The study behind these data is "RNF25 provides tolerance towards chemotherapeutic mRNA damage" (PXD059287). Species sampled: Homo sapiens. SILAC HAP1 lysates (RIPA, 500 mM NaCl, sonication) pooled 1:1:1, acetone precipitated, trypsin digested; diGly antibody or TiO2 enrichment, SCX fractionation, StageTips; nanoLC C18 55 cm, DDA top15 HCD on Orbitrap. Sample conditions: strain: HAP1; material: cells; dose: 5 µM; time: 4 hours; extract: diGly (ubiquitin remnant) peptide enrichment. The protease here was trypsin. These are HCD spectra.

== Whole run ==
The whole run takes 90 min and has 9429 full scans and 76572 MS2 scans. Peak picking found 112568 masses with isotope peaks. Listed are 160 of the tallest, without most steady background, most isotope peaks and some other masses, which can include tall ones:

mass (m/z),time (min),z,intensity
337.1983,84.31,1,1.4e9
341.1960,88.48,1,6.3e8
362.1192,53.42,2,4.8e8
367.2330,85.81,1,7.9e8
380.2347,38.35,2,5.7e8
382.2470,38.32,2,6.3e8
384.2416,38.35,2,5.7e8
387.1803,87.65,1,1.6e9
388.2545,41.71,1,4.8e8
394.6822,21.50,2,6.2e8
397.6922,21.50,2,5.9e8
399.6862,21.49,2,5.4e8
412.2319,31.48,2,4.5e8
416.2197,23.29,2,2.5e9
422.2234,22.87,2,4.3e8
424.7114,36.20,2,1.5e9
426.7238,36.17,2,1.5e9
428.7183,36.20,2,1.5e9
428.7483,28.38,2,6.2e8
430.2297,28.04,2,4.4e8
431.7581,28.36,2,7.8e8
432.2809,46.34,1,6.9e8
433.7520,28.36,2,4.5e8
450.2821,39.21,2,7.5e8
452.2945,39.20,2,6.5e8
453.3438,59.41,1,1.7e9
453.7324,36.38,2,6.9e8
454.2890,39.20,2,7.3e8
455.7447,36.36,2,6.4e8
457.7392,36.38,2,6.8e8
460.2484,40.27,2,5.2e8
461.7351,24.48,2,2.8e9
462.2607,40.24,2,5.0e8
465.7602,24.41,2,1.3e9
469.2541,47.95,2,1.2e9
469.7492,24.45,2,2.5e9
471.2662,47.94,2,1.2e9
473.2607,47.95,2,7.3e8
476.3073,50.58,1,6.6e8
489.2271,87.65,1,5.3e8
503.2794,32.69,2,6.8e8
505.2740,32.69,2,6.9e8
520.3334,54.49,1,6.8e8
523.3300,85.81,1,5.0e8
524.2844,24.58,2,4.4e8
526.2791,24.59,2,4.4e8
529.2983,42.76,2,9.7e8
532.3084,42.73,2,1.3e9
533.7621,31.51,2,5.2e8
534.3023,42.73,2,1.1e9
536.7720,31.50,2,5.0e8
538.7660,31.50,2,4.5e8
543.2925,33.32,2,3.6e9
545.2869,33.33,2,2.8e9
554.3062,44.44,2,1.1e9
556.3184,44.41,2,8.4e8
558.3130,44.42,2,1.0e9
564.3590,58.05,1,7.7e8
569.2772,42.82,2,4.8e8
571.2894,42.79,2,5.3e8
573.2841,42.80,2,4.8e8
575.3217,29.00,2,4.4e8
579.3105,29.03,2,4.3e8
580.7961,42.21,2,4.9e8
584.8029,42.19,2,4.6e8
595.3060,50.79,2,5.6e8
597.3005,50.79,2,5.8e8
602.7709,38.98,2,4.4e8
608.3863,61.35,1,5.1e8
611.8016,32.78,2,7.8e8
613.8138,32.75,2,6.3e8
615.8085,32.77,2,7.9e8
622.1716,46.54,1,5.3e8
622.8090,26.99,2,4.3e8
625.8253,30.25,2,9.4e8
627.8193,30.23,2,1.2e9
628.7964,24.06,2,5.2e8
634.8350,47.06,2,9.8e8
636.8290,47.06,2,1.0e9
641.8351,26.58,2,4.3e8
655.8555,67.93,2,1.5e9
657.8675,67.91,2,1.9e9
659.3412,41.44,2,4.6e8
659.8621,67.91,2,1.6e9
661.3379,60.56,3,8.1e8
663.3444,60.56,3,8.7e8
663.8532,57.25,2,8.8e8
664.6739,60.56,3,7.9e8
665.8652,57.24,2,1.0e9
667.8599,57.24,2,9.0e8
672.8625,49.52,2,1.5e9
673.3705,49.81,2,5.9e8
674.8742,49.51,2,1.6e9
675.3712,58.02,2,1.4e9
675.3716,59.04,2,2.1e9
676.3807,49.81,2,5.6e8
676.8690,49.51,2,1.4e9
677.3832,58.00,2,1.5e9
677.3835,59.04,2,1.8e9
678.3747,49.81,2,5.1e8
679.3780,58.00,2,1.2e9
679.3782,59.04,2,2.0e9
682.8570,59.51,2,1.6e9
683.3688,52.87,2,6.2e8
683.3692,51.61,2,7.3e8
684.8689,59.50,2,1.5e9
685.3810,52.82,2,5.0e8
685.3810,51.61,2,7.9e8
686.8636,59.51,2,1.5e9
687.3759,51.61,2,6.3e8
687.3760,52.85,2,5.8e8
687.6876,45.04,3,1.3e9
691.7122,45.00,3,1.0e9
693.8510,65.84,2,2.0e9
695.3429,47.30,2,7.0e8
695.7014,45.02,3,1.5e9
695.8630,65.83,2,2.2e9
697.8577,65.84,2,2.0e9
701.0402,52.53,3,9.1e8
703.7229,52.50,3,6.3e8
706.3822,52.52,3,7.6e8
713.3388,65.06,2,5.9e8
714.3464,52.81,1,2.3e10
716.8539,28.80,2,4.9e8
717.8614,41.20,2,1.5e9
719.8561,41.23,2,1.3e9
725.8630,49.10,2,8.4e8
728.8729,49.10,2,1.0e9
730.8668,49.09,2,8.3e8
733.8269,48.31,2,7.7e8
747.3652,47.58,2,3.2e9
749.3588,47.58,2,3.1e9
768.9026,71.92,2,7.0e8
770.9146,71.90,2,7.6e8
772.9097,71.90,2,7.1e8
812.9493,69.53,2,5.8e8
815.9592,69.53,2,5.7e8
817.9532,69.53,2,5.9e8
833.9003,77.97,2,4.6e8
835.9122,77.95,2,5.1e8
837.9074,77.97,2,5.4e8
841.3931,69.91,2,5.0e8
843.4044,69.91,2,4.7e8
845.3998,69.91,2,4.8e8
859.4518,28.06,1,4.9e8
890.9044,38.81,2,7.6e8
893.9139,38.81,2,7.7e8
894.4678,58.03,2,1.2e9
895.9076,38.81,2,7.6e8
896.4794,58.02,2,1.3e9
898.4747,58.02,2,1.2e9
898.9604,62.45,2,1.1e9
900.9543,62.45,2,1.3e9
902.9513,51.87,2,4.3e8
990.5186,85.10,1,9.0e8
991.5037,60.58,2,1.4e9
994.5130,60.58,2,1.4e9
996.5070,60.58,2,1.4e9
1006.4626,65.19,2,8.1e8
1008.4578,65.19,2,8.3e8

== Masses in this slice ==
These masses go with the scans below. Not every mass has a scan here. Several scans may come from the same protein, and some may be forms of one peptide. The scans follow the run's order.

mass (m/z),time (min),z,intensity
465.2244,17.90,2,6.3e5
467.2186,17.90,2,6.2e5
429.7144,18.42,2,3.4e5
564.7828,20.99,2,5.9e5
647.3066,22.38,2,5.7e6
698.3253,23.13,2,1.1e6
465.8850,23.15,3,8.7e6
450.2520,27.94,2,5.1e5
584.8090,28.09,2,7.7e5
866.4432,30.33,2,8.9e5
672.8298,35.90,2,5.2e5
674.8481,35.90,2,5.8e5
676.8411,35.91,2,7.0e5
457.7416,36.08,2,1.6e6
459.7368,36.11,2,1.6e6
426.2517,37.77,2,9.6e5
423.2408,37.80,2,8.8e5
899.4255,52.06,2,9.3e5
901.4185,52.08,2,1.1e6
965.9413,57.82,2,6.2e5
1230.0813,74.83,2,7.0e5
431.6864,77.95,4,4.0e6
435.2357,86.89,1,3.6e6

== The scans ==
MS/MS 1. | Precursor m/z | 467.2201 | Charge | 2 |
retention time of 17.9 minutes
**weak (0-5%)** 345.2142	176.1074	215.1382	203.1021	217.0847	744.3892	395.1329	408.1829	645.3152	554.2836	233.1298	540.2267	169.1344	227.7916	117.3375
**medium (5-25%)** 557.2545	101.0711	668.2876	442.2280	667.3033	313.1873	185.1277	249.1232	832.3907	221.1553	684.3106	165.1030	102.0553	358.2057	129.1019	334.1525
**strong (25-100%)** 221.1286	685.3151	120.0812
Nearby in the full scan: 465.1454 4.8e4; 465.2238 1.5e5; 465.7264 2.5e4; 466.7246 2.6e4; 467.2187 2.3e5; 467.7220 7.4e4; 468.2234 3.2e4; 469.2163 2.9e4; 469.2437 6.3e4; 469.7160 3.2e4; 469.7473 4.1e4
Matched peaks: {"101.0711": "immonium Q", "102.0553": "immonium E", "120.0812": "immonium F", "185.1277": "y1", "221.1286": "a2", "249.1232": "b2", "313.1873": "y2", "334.1525": "y5-H2O++", "408.1829": "y6-NH3++", "442.2280": "y3", "540.2267": "y4-NH3", "557.2545": "y4", "667.3033": "y5-H2O", "668.2876": "y5-NH3", "685.3151": "y5", "832.3907": "y6"}
First choice: TFQDEQR[Label:13C(6)15N(4)]
Estimated confidence: 0.99
Protein: Ubiquitin carboxyl-terminal hydrolase 54 (USP54, Q70EL1)

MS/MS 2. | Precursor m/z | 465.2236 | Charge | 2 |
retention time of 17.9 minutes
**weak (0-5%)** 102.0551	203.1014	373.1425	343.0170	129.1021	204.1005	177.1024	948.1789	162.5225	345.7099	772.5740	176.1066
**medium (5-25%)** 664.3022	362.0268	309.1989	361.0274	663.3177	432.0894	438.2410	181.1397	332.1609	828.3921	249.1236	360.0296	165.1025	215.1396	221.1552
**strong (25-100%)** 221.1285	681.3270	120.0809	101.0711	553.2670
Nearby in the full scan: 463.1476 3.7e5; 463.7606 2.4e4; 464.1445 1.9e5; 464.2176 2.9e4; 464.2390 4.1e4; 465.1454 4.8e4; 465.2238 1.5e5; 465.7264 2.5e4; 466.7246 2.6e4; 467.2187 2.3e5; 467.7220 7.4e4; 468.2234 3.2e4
Relative to scan 1, this peptide measures about 3.99 Da lighter. The peaks in common include that scan's b2. Shifted by that mass: scan 1's y1 to 181.1397, y2 to 309.1989, y3 to 438.2410, y4 to 553.2670, y5 to 681.3270.
Matched peaks: {"101.0711": "immonium Q", "102.0551": "immonium E", "120.0809": "immonium F", "181.1397": "y1", "221.1285": "a2", "249.1236": "b2", "309.1989": "y2", "332.1609": "y5-H2O++", "438.2410": "y3", "553.2670": "y4", "663.3177": "y5-H2O", "664.3022": "y5-NH3", "681.3270": "y5", "828.3921": "y6"}
First choice: TFQDEQR[Label:13C(6)]
Estimated confidence: 0.99
Protein: Ubiquitin carboxyl-terminal hydrolase 54 (USP54, Q70EL1)

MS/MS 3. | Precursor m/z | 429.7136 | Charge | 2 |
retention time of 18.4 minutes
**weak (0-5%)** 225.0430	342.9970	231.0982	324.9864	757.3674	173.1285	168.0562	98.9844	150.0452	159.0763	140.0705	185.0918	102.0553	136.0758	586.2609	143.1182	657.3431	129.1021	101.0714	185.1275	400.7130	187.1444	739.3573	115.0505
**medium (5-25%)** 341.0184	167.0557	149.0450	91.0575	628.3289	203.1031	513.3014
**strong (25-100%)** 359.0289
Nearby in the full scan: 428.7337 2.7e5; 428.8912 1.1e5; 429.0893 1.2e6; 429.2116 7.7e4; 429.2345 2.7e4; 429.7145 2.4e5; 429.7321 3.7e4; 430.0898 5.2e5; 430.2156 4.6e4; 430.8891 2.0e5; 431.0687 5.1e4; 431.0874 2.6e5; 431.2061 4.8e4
Matched peaks: {"102.0553": "immonium E", "185.1275": "y1", "203.1031": "a2", "231.0982": "b2", "513.3014": "y5", "628.3289": "y6", "739.3573": "y7-H2O", "757.3674": "y7"}
First choice: TEDGGLTR[Label:13C(6)15N(4)]
Estimated confidence: 0.85
Protein: ATPase PAAT (PAAT, Q9H8K7)

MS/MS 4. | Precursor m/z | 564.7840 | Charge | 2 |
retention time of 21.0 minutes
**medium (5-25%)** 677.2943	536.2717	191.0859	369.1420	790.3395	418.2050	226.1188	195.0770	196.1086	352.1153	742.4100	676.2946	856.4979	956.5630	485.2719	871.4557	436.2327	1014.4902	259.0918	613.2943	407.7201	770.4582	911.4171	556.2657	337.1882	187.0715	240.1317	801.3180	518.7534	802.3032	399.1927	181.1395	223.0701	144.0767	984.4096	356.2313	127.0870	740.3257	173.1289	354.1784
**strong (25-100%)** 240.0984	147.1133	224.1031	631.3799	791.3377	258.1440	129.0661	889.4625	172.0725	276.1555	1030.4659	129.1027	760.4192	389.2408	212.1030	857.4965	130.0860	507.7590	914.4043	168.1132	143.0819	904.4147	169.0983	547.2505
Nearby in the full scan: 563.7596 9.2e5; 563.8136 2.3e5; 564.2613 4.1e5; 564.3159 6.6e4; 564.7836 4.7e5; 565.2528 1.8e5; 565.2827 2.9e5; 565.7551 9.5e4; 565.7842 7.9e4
Matched peaks: {"129.1027": "y1-H2O", "130.0860": "y1-NH3", "147.1133": "y1", "212.1030": "a2", "223.0701": "b2-NH3", "240.0984": "b2", "258.1440": "y2-H2O", "276.1555": "y2", "352.1153": "b3-NH3", "369.1420": "b3", "389.2408": "y3", "418.2050": "b6-H2O++", "436.2327": "y6-H2O++", "485.2719": "internal EK[GG]I", "556.2657": "prec-NH3++", "631.3799": "y4", "740.3257": "b5", "742.4100": "y5-H2O", "760.4192": "y5", "871.4557": "y6-H2O", "889.4625": "y6"}
First choice: [Gln->pyro-Glu]-QQEEK[GG]IEK
Estimated confidence: 0.99
Protein: Tubulin-specific chaperone A (TBCA, O75347)

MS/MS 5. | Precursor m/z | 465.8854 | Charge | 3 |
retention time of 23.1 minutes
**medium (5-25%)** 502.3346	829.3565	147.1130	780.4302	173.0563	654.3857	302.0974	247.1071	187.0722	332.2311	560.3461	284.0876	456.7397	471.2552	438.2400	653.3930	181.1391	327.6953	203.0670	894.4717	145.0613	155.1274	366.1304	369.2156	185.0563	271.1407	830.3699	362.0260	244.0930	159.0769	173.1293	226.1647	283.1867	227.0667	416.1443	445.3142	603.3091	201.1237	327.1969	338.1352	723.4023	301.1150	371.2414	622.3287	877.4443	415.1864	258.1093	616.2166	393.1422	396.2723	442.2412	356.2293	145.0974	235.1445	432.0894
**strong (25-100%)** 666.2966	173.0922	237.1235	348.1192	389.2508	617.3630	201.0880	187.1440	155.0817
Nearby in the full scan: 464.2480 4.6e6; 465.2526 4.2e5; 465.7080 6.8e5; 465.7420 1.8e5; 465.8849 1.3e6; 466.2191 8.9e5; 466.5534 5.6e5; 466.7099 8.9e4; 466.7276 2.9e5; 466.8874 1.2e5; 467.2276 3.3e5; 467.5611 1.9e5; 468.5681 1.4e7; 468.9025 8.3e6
Matched peaks: {"147.1130": "y1", "173.0922": "a2", "201.0880": "b2", "284.0876": "internal EDG-H2O", "301.1150": "internal GEN", "302.0974": "internal EDG", "371.2414": "y2-H2O", "389.2508": "y2", "393.1422": "internal NYD", "416.1443": "internal DGEN", "471.2552": "internal DIK[GG]", "502.3346": "y3", "616.2166": "b6", "617.3630": "y4", "780.4302": "y5", "877.4443": "y6-NH3", "894.4717": "y6"}
First choice: AEDGENYDIK[GG]K
Estimated confidence: 0.99
Protein: Tubulin-specific chaperone A (TBCA, O75347)

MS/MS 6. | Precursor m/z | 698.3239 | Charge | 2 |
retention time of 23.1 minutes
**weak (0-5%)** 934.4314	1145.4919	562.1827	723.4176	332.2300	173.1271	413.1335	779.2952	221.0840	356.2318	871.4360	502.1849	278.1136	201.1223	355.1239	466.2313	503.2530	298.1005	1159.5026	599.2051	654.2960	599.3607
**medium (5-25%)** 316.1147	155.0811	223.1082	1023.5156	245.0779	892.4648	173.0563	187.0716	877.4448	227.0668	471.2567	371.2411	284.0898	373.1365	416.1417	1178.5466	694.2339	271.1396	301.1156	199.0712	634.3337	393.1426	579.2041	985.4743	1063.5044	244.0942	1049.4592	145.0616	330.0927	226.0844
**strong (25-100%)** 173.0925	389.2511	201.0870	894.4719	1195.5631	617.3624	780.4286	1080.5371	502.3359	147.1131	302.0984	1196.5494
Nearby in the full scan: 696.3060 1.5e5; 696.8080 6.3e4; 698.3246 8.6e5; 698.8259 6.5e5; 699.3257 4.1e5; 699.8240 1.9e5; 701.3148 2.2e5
The same neutral mass as scan 5, in a different charge state and at about the same time. Recurring here: that scan's b2, y1, y2, y3, y4, y5 and y6.
Matched peaks: {"145.0616": "internal DG-CO", "147.1131": "y1", "173.0563": "internal DG", "173.0925": "a2", "187.0716": "internal GE", "201.0870": "b2", "226.0844": "internal EN-H2O", "227.0668": "internal ED-H2O", "244.0942": "internal EN", "245.0779": "internal ED", "278.1136": "internal NY", "284.0898": "internal EDG-H2O", "298.1005": "b3-H2O", "301.1156": "internal GEN", "302.0984": "internal EDG", "316.1147": "b3", "355.1239": "b4-H2O", "356.2318": "internal IK[GG]", "371.2411": "y2-H2O", "373.1365": "b4", "389.2511": "y2", "393.1426": "internal NYD", "416.1417": "internal DGEN", "471.2567": "internal DIK[GG]", "502.1849": "b5", "502.3359": "y3", "503.2530": "y7-H2O++", "617.3624": "y4", "654.2960": "y10-NH3++", "780.4286": "y5", "877.4448": "y6-NH3", "894.4719": "y6", "1023.5156": "y7", "1063.5044": "y8-NH3", "1080.5371": "y8", "1178.5466": "y9-NH3", "1195.5631": "y9"}
First choice: AEDGENYDIK[GG]K
Estimated confidence: 0.95
Protein: Tubulin-specific chaperone A (TBCA, O75347)

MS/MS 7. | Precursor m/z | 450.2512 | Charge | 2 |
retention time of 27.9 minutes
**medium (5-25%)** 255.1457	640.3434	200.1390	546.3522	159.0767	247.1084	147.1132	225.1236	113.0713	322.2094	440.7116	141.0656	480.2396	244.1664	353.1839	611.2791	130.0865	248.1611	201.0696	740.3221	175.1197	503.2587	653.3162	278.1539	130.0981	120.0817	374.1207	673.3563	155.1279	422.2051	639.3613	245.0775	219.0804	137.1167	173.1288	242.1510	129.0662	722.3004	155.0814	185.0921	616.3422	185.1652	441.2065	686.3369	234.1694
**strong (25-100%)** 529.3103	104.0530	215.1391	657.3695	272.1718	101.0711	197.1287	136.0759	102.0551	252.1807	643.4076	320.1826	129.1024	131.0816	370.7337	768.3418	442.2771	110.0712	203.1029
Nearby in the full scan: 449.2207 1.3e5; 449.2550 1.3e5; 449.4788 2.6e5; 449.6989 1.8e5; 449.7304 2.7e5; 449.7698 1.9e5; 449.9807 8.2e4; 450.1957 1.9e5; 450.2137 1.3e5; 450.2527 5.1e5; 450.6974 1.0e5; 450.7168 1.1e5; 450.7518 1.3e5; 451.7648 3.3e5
Matched peaks: {"101.0711": "immonium Q", "102.0551": "a1", "175.1197": "y1", "215.1391": "a2", "225.1236": "b2-H2O", "255.1457": "y2-NH3", "272.1718": "y2", "320.1826": "y6-H2O++", "353.1839": "b3-H2O", "442.2771": "y4", "529.3103": "y5", "639.3613": "y6-H2O", "640.3434": "y6-NH3", "657.3695": "y6"}
First choice: ELQSAVPR
Estimated confidence: 0.90

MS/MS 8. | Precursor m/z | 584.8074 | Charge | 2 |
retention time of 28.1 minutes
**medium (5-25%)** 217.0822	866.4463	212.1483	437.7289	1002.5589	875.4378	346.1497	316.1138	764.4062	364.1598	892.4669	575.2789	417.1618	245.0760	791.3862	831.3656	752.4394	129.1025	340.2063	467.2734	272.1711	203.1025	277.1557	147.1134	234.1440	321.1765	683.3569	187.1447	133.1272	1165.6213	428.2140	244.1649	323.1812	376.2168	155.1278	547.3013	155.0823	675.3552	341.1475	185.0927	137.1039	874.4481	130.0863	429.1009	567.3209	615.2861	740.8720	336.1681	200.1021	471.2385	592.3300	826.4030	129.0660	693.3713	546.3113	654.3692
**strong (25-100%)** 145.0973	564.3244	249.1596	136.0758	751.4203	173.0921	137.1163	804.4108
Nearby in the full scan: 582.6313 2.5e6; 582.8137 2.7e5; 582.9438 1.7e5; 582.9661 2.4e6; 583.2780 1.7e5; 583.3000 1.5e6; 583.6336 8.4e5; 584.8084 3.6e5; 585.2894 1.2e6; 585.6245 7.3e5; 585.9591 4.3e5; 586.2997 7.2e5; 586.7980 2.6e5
Matched peaks: {"136.0758": "immonium Y", "137.1163": "y1-H2O", "155.1278": "y1", "249.1596": "a2", "277.1557": "b2", "437.7289": "y8-H2O++", "467.2734": "y4", "546.3113": "y5-H2O", "547.3013": "y5-NH3", "564.3244": "y5", "675.3552": "y6-H2O", "693.3713": "y6", "764.4062": "y7", "874.4481": "y8-H2O", "875.4378": "y8-NH3", "892.4669": "y8"}
First choice: YIQAEPPTNK[Label:13C(6)15N(2)]
Estimated confidence: 0.99
Protein: SWI/SNF complex subunit SMARCC2 (SMARCC2, Q8TAQ2)

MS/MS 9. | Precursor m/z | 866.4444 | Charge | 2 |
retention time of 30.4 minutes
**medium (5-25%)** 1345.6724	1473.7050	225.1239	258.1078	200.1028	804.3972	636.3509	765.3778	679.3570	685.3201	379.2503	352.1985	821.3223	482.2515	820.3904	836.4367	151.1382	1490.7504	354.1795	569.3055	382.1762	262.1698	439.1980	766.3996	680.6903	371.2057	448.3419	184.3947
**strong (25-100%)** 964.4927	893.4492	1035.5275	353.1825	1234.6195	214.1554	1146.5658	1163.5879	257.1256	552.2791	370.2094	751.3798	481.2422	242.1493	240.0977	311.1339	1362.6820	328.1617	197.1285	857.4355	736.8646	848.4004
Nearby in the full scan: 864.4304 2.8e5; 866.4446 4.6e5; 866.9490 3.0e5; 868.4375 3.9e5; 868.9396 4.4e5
Matched peaks: {"151.1382": "y1", "200.1028": "internal QA", "214.1554": "a2", "225.1239": "b2-NH3", "240.0977": "internal EQ-H2O", "242.1493": "b2", "257.1256": "internal QQ", "258.1078": "internal EQ", "262.1698": "y2-H2O", "328.1617": "internal QQA", "352.1985": "b3-H2O", "353.1825": "b3-NH3", "370.2094": "b3", "379.2503": "y3", "481.2422": "b4-NH3", "552.2791": "b5-NH3", "569.3055": "b5", "636.3509": "y5", "679.3570": "b6-H2O", "736.8646": "y14-H2O++", "751.3798": "b7-NH3", "836.4367": "y7", "857.4355": "prec-H2O++", "893.4492": "y8", "964.4927": "y9", "1035.5275": "y10", "1146.5658": "y11-NH3", "1163.5879": "y11", "1234.6195": "y12", "1362.6820": "y13", "1473.7050": "y14-NH3", "1490.7504": "y14"}
First choice: QLQQAQAAGAEQEVEK[Label:2H(4)]
Estimated confidence: 0.99
Protein: Flap endonuclease 1 (FEN1, P39748)

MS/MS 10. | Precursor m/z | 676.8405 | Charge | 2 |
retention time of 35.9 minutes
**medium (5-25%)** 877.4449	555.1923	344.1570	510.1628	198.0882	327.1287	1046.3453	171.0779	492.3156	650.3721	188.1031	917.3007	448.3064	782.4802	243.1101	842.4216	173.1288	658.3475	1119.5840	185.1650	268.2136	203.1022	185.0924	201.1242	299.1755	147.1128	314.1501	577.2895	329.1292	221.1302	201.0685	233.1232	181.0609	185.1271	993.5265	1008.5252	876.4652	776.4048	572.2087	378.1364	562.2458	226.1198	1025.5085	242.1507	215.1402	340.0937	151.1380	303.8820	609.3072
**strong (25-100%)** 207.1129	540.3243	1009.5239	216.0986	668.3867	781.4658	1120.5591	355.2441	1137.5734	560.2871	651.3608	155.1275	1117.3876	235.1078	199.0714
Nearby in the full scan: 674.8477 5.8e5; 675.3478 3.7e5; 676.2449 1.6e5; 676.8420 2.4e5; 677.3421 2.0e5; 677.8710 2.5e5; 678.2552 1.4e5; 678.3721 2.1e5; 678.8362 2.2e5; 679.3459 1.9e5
Matched peaks: {"155.1275": "y1", "173.1288": "internal SL-CO", "188.1031": "a2", "198.0882": "b2-H2O", "199.0714": "b2-NH3", "201.1242": "internal SL", "216.0986": "b2", "242.1507": "internal LQ", "243.1101": "internal NQ", "268.2136": "y2", "327.1287": "b3-NH3", "344.1570": "b3", "355.2441": "y3", "540.3243": "y5", "555.1923": "b4-NH3", "560.2871": "y9-H2O++", "572.2087": "b4", "650.3721": "y6-H2O", "651.3608": "y6-NH3", "668.3867": "y6", "781.4658": "y7", "1009.5239": "y8", "1120.5591": "y9-NH3", "1137.5734": "y9"}
First choice: TNQC[+125.0477]LQGQSLK[+8.0142]
Estimated confidence: 0.90
Protein: Ubiquitin carboxyl-terminal hydrolase 54 (USP54, Q70EL1)

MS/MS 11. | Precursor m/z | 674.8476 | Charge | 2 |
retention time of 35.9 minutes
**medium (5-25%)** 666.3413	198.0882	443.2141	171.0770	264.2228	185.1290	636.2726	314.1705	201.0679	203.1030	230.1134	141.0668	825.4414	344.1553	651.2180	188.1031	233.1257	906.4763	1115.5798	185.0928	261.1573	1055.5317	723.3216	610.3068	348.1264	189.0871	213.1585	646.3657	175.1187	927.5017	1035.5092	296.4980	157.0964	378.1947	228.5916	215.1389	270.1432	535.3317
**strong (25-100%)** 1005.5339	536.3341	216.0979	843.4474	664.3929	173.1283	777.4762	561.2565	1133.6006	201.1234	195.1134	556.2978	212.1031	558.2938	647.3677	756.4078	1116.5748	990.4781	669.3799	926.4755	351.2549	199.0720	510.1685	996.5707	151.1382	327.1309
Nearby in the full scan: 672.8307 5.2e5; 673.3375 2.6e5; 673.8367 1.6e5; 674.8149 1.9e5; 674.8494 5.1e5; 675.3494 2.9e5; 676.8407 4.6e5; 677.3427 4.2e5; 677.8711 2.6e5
Compared with scan 10, the neutral mass is about 3.99 Da lighter. Recurring here: scan 10's b2 and b3. Moved by the same mass: scan 10's y1 to 151.1382, y2 to 264.2228, y3 to 351.2549, y5 to 536.3341, y6 to 664.3929.
Matched peaks: {"151.1382": "y1", "173.1283": "internal SL-CO", "188.1031": "a2", "198.0882": "b2-H2O", "199.0720": "b2-NH3", "201.1234": "internal SL", "216.0979": "b2", "264.2228": "y2", "327.1309": "b3-NH3", "344.1553": "b3", "351.2549": "y3", "536.3341": "y5", "558.2938": "y9-H2O++", "647.3677": "y6-NH3", "664.3929": "y6", "777.4762": "y7", "1005.5339": "y8", "1115.5798": "y9-H2O", "1116.5748": "y9-NH3", "1133.6006": "y9"}
First choice: TNQC[+125.0477]LQGQSLK[+4.0251]
Estimated confidence: 0.90
Protein: Ubiquitin carboxyl-terminal hydrolase 54 (USP54, Q70EL1)

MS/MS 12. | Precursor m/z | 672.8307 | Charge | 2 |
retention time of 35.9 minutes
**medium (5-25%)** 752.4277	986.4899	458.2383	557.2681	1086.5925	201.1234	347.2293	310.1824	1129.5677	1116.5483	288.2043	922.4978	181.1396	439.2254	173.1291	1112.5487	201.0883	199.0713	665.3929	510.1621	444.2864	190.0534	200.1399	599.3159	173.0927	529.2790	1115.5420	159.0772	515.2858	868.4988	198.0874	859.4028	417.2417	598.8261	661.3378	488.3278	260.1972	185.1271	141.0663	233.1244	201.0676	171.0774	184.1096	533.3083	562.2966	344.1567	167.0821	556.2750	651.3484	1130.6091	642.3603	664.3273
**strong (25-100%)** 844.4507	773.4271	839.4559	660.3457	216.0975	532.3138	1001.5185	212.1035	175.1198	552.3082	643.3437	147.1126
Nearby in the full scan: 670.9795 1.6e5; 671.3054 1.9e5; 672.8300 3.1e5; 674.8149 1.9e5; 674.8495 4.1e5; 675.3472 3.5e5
Compared with scan 11, the neutral mass is about 4.03 Da lighter. Recurring here: that scan's b2 and b3. Moved by the same mass: scan 11's y2 to 260.1972, y3 to 347.2293, y5 to 532.3138, y8 to 1001.5185, y9 to 1129.5677.
Matched peaks: {"147.1126": "y1", "198.0874": "b2-H2O", "199.0713": "b2-NH3", "216.0975": "b2", "260.1972": "y2", "344.1567": "b3", "347.2293": "y3", "515.2858": "y5-NH3", "532.3138": "y5", "642.3603": "y6-H2O", "643.3437": "y6-NH3", "1001.5185": "y8", "1112.5487": "y9-NH3", "1129.5677": "y9"}
First choice: TNQC[+125.0477]LQGQSLK
Estimated confidence: 0.90
Protein: Ubiquitin carboxyl-terminal hydrolase 54 (USP54, Q70EL1)

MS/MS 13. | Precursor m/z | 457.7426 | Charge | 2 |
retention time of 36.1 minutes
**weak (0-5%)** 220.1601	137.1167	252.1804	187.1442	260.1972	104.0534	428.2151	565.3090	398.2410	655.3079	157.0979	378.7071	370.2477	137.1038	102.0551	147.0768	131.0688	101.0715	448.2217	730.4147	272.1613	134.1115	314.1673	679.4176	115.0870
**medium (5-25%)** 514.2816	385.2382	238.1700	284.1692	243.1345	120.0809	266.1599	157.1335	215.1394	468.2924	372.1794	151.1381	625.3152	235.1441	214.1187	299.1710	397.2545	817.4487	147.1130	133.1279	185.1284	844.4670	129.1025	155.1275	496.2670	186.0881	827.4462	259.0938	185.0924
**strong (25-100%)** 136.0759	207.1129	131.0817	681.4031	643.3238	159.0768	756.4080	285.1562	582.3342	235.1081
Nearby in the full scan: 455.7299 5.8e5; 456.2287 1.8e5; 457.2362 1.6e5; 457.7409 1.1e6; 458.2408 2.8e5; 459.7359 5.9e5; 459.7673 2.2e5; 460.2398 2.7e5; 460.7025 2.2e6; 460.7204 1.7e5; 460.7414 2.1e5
Matched peaks: {"102.0551": "immonium E", "120.0809": "immonium F", "131.0817": "a2", "133.1279": "y1-H2O", "134.1115": "y1-NH3", "151.1381": "y1", "159.0768": "b2", "220.1601": "y2-H2O", "238.1700": "y2", "272.1613": "b3", "372.1794": "internal LEE", "378.7071": "y6++", "385.2382": "y3", "496.2670": "y4-H2O", "514.2816": "y4", "625.3152": "y5-H2O", "643.3238": "y5", "756.4080": "y6", "827.4462": "y7"}
First choice: SALEEFSK[Label:2H(4)]
Estimated confidence: 0.99
Protein: SWI/SNF complex subunit SMARCC2 (SMARCC2, Q8TAQ2)

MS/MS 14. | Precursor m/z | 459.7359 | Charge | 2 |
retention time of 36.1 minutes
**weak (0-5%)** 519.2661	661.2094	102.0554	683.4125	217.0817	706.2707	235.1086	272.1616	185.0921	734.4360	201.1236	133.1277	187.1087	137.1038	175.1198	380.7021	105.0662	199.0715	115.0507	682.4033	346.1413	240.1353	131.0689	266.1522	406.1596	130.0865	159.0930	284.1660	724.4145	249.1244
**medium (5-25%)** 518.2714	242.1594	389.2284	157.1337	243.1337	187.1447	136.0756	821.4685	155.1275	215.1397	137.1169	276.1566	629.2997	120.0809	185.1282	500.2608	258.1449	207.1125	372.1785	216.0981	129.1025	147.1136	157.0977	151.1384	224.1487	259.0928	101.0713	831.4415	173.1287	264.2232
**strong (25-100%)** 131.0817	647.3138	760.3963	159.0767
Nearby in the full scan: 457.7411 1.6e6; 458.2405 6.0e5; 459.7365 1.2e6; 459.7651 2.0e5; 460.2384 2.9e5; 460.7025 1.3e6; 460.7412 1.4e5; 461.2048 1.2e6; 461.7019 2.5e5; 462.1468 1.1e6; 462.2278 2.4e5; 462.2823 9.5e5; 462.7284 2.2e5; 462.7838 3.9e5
Relative to scan 13, this peptide measures about 3.99 Da heavier. The peaks in common include that scan's b2 and b3. Shifted by that mass: scan 13's y1 to 155.1275, y2 to 242.1594, y3 to 389.2284, y4 to 518.2714, y5 to 647.3138.
Matched peaks: {"102.0554": "immonium E", "120.0809": "immonium F", "131.0817": "a2", "137.1169": "y1-H2O", "155.1275": "y1", "157.1337": "internal AL-CO", "159.0767": "b2", "185.1282": "internal AL", "207.1125": "internal FS-CO", "215.1397": "internal LE-CO", "224.1487": "y2-H2O", "235.1086": "internal FS", "242.1594": "y2", "243.1337": "internal LE", "259.0928": "internal EE", "272.1616": "b3", "372.1785": "internal LEE", "380.7021": "y6++", "389.2284": "y3", "406.1596": "internal EEF", "500.2608": "y4-H2O", "518.2714": "y4", "629.2997": "y5-H2O", "647.3138": "y5", "760.3963": "y6", "831.4415": "y7"}
First choice: SALEEFSK[Label:13C(6)15N(2)]
Estimated confidence: 0.99
Protein: SWI/SNF complex subunit SMARCC2 (SMARCC2, Q8TAQ2)

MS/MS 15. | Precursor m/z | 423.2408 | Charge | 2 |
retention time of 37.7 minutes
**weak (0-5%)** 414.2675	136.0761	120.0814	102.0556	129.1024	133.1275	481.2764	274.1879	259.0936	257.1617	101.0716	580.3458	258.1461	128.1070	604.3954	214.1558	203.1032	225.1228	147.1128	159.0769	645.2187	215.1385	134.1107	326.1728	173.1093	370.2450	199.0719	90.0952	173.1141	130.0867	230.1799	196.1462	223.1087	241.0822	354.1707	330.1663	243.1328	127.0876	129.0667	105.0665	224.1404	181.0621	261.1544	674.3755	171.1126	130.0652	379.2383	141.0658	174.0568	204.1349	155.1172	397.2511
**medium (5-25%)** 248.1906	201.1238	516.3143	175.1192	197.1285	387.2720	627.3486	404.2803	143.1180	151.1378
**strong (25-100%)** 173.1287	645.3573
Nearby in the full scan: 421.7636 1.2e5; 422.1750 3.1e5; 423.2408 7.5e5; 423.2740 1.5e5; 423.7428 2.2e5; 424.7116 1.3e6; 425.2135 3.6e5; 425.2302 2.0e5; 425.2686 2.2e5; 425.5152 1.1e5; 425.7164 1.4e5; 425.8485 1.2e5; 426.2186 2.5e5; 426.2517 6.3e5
Matched peaks: {"102.0556": "immonium E", "173.1287": "a2", "175.1192": "y1", "201.1238": "b2", "215.1385": "internal IE-CO", "225.1228": "internal IE-H2O", "241.0822": "internal EE-H2O", "243.1328": "internal IE", "257.1617": "y2-NH3", "259.0936": "internal EE", "274.1879": "y2", "330.1663": "b3", "370.2450": "y3-NH3", "387.2720": "y3", "516.3143": "y4", "627.3486": "y5-H2O", "645.3573": "y5"}
First choice: SIEEIVR
Estimated confidence: 0.60
Protein: Flap endonuclease 1 (FEN1, P39748), if the peptide is right

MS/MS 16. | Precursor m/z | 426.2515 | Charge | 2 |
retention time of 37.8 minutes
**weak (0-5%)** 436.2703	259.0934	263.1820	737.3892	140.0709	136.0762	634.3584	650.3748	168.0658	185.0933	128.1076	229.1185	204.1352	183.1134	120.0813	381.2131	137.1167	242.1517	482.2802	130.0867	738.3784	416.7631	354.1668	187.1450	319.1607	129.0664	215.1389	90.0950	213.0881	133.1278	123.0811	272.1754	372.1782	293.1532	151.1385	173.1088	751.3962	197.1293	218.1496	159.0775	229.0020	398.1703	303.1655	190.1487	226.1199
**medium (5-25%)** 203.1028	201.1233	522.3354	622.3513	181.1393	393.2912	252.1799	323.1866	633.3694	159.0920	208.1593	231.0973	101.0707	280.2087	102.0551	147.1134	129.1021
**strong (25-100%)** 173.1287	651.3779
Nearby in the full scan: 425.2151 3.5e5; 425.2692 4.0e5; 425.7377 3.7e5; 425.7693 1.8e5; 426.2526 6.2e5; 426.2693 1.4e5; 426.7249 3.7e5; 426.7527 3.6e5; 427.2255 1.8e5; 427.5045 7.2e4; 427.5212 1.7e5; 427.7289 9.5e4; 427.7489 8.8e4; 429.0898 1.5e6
Matched peaks: {"102.0551": "immonium E", "173.1287": "a2", "181.1393": "y1", "183.1134": "b2-H2O", "201.1233": "b2", "231.0973": "internal EE-CO", "259.0934": "internal EE", "263.1820": "y2-NH3", "280.2087": "y2", "354.1668": "internal IEE-H2O", "372.1782": "internal IEE", "393.2912": "y3", "522.3354": "y4", "633.3694": "y5-H2O", "651.3779": "y5"}
First choice: SIEEIVR[Label:13C(6)]
Estimated confidence: 0.99
Protein: Flap endonuclease 1 (FEN1, P39748)

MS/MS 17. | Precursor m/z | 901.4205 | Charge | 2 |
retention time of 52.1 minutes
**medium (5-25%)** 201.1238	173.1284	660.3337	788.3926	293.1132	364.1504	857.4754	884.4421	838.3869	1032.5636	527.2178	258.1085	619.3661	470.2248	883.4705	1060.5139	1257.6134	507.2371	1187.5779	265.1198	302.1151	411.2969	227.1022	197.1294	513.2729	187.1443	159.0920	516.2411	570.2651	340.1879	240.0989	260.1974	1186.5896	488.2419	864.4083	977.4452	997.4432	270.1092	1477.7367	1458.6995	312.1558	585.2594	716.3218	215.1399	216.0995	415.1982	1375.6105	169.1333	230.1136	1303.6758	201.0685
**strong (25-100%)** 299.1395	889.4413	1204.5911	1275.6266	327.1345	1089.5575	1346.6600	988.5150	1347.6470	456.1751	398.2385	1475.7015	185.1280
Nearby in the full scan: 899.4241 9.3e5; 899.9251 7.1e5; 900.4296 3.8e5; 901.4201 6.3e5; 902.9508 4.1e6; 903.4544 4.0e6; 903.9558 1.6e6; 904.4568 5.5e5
Matched peaks: {"173.1284": "internal TV-CO", "185.1280": "y1", "201.1238": "internal TV", "230.1136": "internal TQ", "258.1085": "internal AAD", "265.1198": "internal YE-CO", "293.1132": "internal YE", "299.1395": "a2", "327.1345": "b2", "364.1504": "internal YEA", "398.2385": "y3", "456.1751": "b3", "513.2729": "y4", "527.2178": "b4", "660.3337": "y5", "788.3926": "y6", "889.4413": "y7", "988.5150": "y8", "1089.5575": "y9", "1186.5896": "y10-H2O", "1204.5911": "y10", "1257.6134": "y11-H2O", "1275.6266": "y11", "1346.6600": "y12", "1475.7015": "y13"}
First choice: YYEAADTVTQFDNVR[Label:13C(6)15N(4)]
Estimated confidence: 0.99
Protein: SWI/SNF complex subunit SMARCC2 (SMARCC2, Q8TAQ2)

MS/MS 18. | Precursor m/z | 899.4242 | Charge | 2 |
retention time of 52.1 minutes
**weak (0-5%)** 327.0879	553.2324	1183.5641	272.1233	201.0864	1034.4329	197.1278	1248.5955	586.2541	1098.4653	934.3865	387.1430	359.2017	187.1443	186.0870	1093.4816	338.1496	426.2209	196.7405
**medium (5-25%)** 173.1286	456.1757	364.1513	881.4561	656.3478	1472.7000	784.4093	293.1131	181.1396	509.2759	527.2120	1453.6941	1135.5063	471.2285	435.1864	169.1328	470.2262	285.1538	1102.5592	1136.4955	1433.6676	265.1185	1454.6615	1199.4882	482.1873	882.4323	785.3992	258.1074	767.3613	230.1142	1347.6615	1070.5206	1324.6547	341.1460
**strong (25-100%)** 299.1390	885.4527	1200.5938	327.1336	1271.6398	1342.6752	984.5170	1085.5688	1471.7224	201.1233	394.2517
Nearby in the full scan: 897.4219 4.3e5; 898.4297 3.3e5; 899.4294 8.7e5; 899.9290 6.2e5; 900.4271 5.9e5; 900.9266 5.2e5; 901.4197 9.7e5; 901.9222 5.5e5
Relative to scan 17, this peptide measures about 3.99 Da lighter. Shared peaks include that scan's b2, b3 and b4. Moved by the same mass: scan 17's y1 to 181.1396, y3 to 394.2517, y4 to 509.2759, y5 to 656.3478, y6 to 784.4093.
Matched peaks: {"173.1286": "internal TV-CO", "181.1396": "y1", "201.0864": "internal EA", "201.1233": "internal TV", "230.1142": "internal TQ", "258.1074": "internal AAD", "265.1185": "internal YE-CO", "272.1233": "internal EAA", "293.1131": "internal YE", "299.1390": "a2", "327.1336": "b2", "364.1513": "internal YEA", "394.2517": "y3", "435.1864": "internal YEAA", "456.1757": "b3", "509.2759": "y4", "527.2120": "b4", "656.3478": "y5", "784.4093": "y6", "885.4527": "y7", "984.5170": "y8", "1085.5688": "y9", "1183.5641": "y10-NH3", "1200.5938": "y10", "1271.6398": "y11", "1324.6547": "y12-H2O", "1342.6752": "y12", "1453.6941": "y13-H2O", "1471.7224": "y13"}
First choice: YYEAADTVTQFDNVR[Label:13C(6)]
Estimated confidence: 0.99
Protein: SWI/SNF complex subunit SMARCC2 (SMARCC2, Q8TAQ2)

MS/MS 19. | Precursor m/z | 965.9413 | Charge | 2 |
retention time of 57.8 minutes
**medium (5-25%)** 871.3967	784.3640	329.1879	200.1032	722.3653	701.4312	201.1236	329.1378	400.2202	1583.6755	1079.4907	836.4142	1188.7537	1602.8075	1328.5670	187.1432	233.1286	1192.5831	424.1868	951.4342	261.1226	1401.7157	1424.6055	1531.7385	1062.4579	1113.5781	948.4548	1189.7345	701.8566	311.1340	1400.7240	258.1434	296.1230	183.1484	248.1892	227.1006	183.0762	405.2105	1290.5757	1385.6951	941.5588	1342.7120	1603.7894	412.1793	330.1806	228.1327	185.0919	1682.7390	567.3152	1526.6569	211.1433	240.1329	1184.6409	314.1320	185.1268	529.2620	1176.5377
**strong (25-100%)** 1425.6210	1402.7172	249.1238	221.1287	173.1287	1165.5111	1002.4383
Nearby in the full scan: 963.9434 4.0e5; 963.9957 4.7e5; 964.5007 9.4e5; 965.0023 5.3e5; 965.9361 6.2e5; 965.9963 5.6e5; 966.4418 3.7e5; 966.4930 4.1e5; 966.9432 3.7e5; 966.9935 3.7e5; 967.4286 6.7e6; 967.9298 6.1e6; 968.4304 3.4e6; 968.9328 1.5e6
Matched peaks: {"185.1268": "y1", "221.1287": "a2", "240.1329": "internal VGT-H2O", "249.1238": "b2", "258.1434": "internal VGT", "296.1230": "internal SPE-H2O", "314.1320": "internal SPE", "330.1806": "b3-H2O", "405.2105": "b4", "424.1868": "internal PYY", "784.3640": "y6", "871.3967": "y7", "1002.4383": "y8", "1165.5111": "y9", "1328.5670": "y10", "1425.6210": "y11", "1526.6569": "y12", "1583.6755": "y13", "1682.7390": "y14"}
First choice: TFVGTPYYMSPEQMNR[Label:13C(6)15N(4)]
Estimated confidence: 0.99
Protein: Serine/threonine-protein kinase Nek2 (NEK2, P51955)

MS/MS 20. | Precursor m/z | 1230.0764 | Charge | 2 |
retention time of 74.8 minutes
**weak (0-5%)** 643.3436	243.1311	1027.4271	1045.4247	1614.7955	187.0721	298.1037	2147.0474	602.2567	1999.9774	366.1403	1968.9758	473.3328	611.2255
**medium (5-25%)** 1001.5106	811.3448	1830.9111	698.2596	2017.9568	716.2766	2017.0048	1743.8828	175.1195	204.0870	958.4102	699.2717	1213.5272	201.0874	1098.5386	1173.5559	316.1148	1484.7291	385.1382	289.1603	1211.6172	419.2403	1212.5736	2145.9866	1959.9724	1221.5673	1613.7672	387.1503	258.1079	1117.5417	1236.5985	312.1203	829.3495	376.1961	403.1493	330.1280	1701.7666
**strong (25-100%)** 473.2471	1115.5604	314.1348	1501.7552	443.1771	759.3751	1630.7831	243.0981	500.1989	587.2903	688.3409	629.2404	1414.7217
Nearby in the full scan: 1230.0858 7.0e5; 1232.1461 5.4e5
Matched peaks: {"175.1195": "y1", "187.0721": "internal EG", "201.0874": "internal EA", "243.0981": "b2", "258.1079": "internal AEG", "289.1603": "y2", "298.1037": "internal EGE-H2O", "312.1203": "internal EAE-H2O", "314.1348": "b3", "316.1148": "internal EGE", "330.1280": "internal EAE", "376.1961": "y3", "387.1503": "internal EAEG", "403.1493": "internal EGES", "443.1771": "b4", "473.2471": "y4", "500.1989": "b5", "587.2903": "y5", "611.2255": "b6-H2O", "629.2404": "b6", "688.3409": "y6", "698.2596": "b7-H2O", "716.2766": "b7", "759.3751": "y7", "811.3448": "b8-H2O", "829.3495": "b8", "958.4102": "b9", "1001.5106": "y8", "1027.4271": "b10-H2O", "1045.4247": "b10", "1098.5386": "y9-NH3", "1115.5604": "y9", "1173.5559": "y20++", "1211.6172": "y10-NH3", "1221.5673": "prec-NH3++", "1414.7217": "y11", "1484.7291": "y12-NH3", "1501.7552": "y12", "1613.7672": "y13-NH3", "1630.7831": "y13", "1743.8828": "y14", "1830.9111": "y15", "1959.9724": "y16", "1999.9774": "y17-NH3", "2017.0048": "y17", "2145.9866": "y18"}
First choice: [Acetyl]-AEAEGESLESWLNK[GG]ATNPSNR
Estimated confidence: 0.99
Protein: ADP-ribosylation factor-binding protein GGA3 (GGA3, Q9NZ52)

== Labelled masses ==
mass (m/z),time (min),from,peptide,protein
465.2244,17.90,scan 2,TFQDEQR[Label:13C(6)],USP54
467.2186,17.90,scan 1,TFQDEQR[Label:13C(6)15N(4)],USP54
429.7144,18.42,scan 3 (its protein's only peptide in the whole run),TEDGGLTR[Label:13C(6)15N(4)],PAAT (rests on one peptide)
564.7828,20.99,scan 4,[Gln->pyro-Glu]-QQEEK[GG]IEK,TBCA
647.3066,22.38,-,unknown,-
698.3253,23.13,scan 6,AEDGENYDIK[GG]K,TBCA
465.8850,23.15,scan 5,AEDGENYDIK[GG]K,TBCA
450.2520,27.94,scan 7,ELQSAVPR,-
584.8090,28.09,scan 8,YIQAEPPTNK[Label:13C(6)15N(2)],SMARCC2
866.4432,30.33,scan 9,QLQQAQAAGAEQEVEK[Label:2H(4)],FEN1
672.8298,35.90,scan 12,TNQC[+125.0477]LQGQSLK,USP54
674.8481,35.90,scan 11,TNQC[+125.0477]LQGQSLK[+4.0251],USP54
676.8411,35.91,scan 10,TNQC[+125.0477]LQGQSLK[+8.0142],USP54
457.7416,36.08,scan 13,SALEEFSK[Label:2H(4)],SMARCC2
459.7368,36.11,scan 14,SALEEFSK[Label:13C(6)15N(2)],SMARCC2
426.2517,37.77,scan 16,SIEEIVR[Label:13C(6)],FEN1
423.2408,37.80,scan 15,SIEEIVR (uncertain),"FEN1, if the peptide is right"
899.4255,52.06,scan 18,YYEAADTVTQFDNVR[Label:13C(6)],SMARCC2
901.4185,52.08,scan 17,YYEAADTVTQFDNVR[Label:13C(6)15N(4)],SMARCC2
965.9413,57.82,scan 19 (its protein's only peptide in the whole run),TFVGTPYYMSPEQMNR[Label:13C(6)15N(4)],NEK2 (rests on one peptide)
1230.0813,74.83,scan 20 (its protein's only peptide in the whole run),[Acetyl]-AEAEGESLESWLNK[GG]ATNPSNR,GGA3 (rests on one peptide)
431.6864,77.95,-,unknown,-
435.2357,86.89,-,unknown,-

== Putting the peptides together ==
- Scans 1, 2, 10, 11 and 12: 2 peptides of Ubiquitin carboxyl-terminal hydrolase 54 (USP54, Q70EL1). These scans cover residues 106-112 and 1093-1103 of its 1684 residues.
- Scans 4, 5 and 6: 2 peptides of Tubulin-specific chaperone A (TBCA, O75347). These scans cover residues 32-39 and 42-52 of its 108 residues.
- Scans 8, 13, 14, 17 and 18: 3 peptides of SWI/SNF complex subunit SMARCC2 (SMARCC2, Q8TAQ2). These scans cover residues 14-28, 38-47 and 695-702 of its 1214 residues.
- Scans 9 and 16: 2 peptides of Flap endonuclease 1 (FEN1, P39748). These scans cover residues 110-125 and 255-261 of its 380 residues. Scan 15 may belong here too.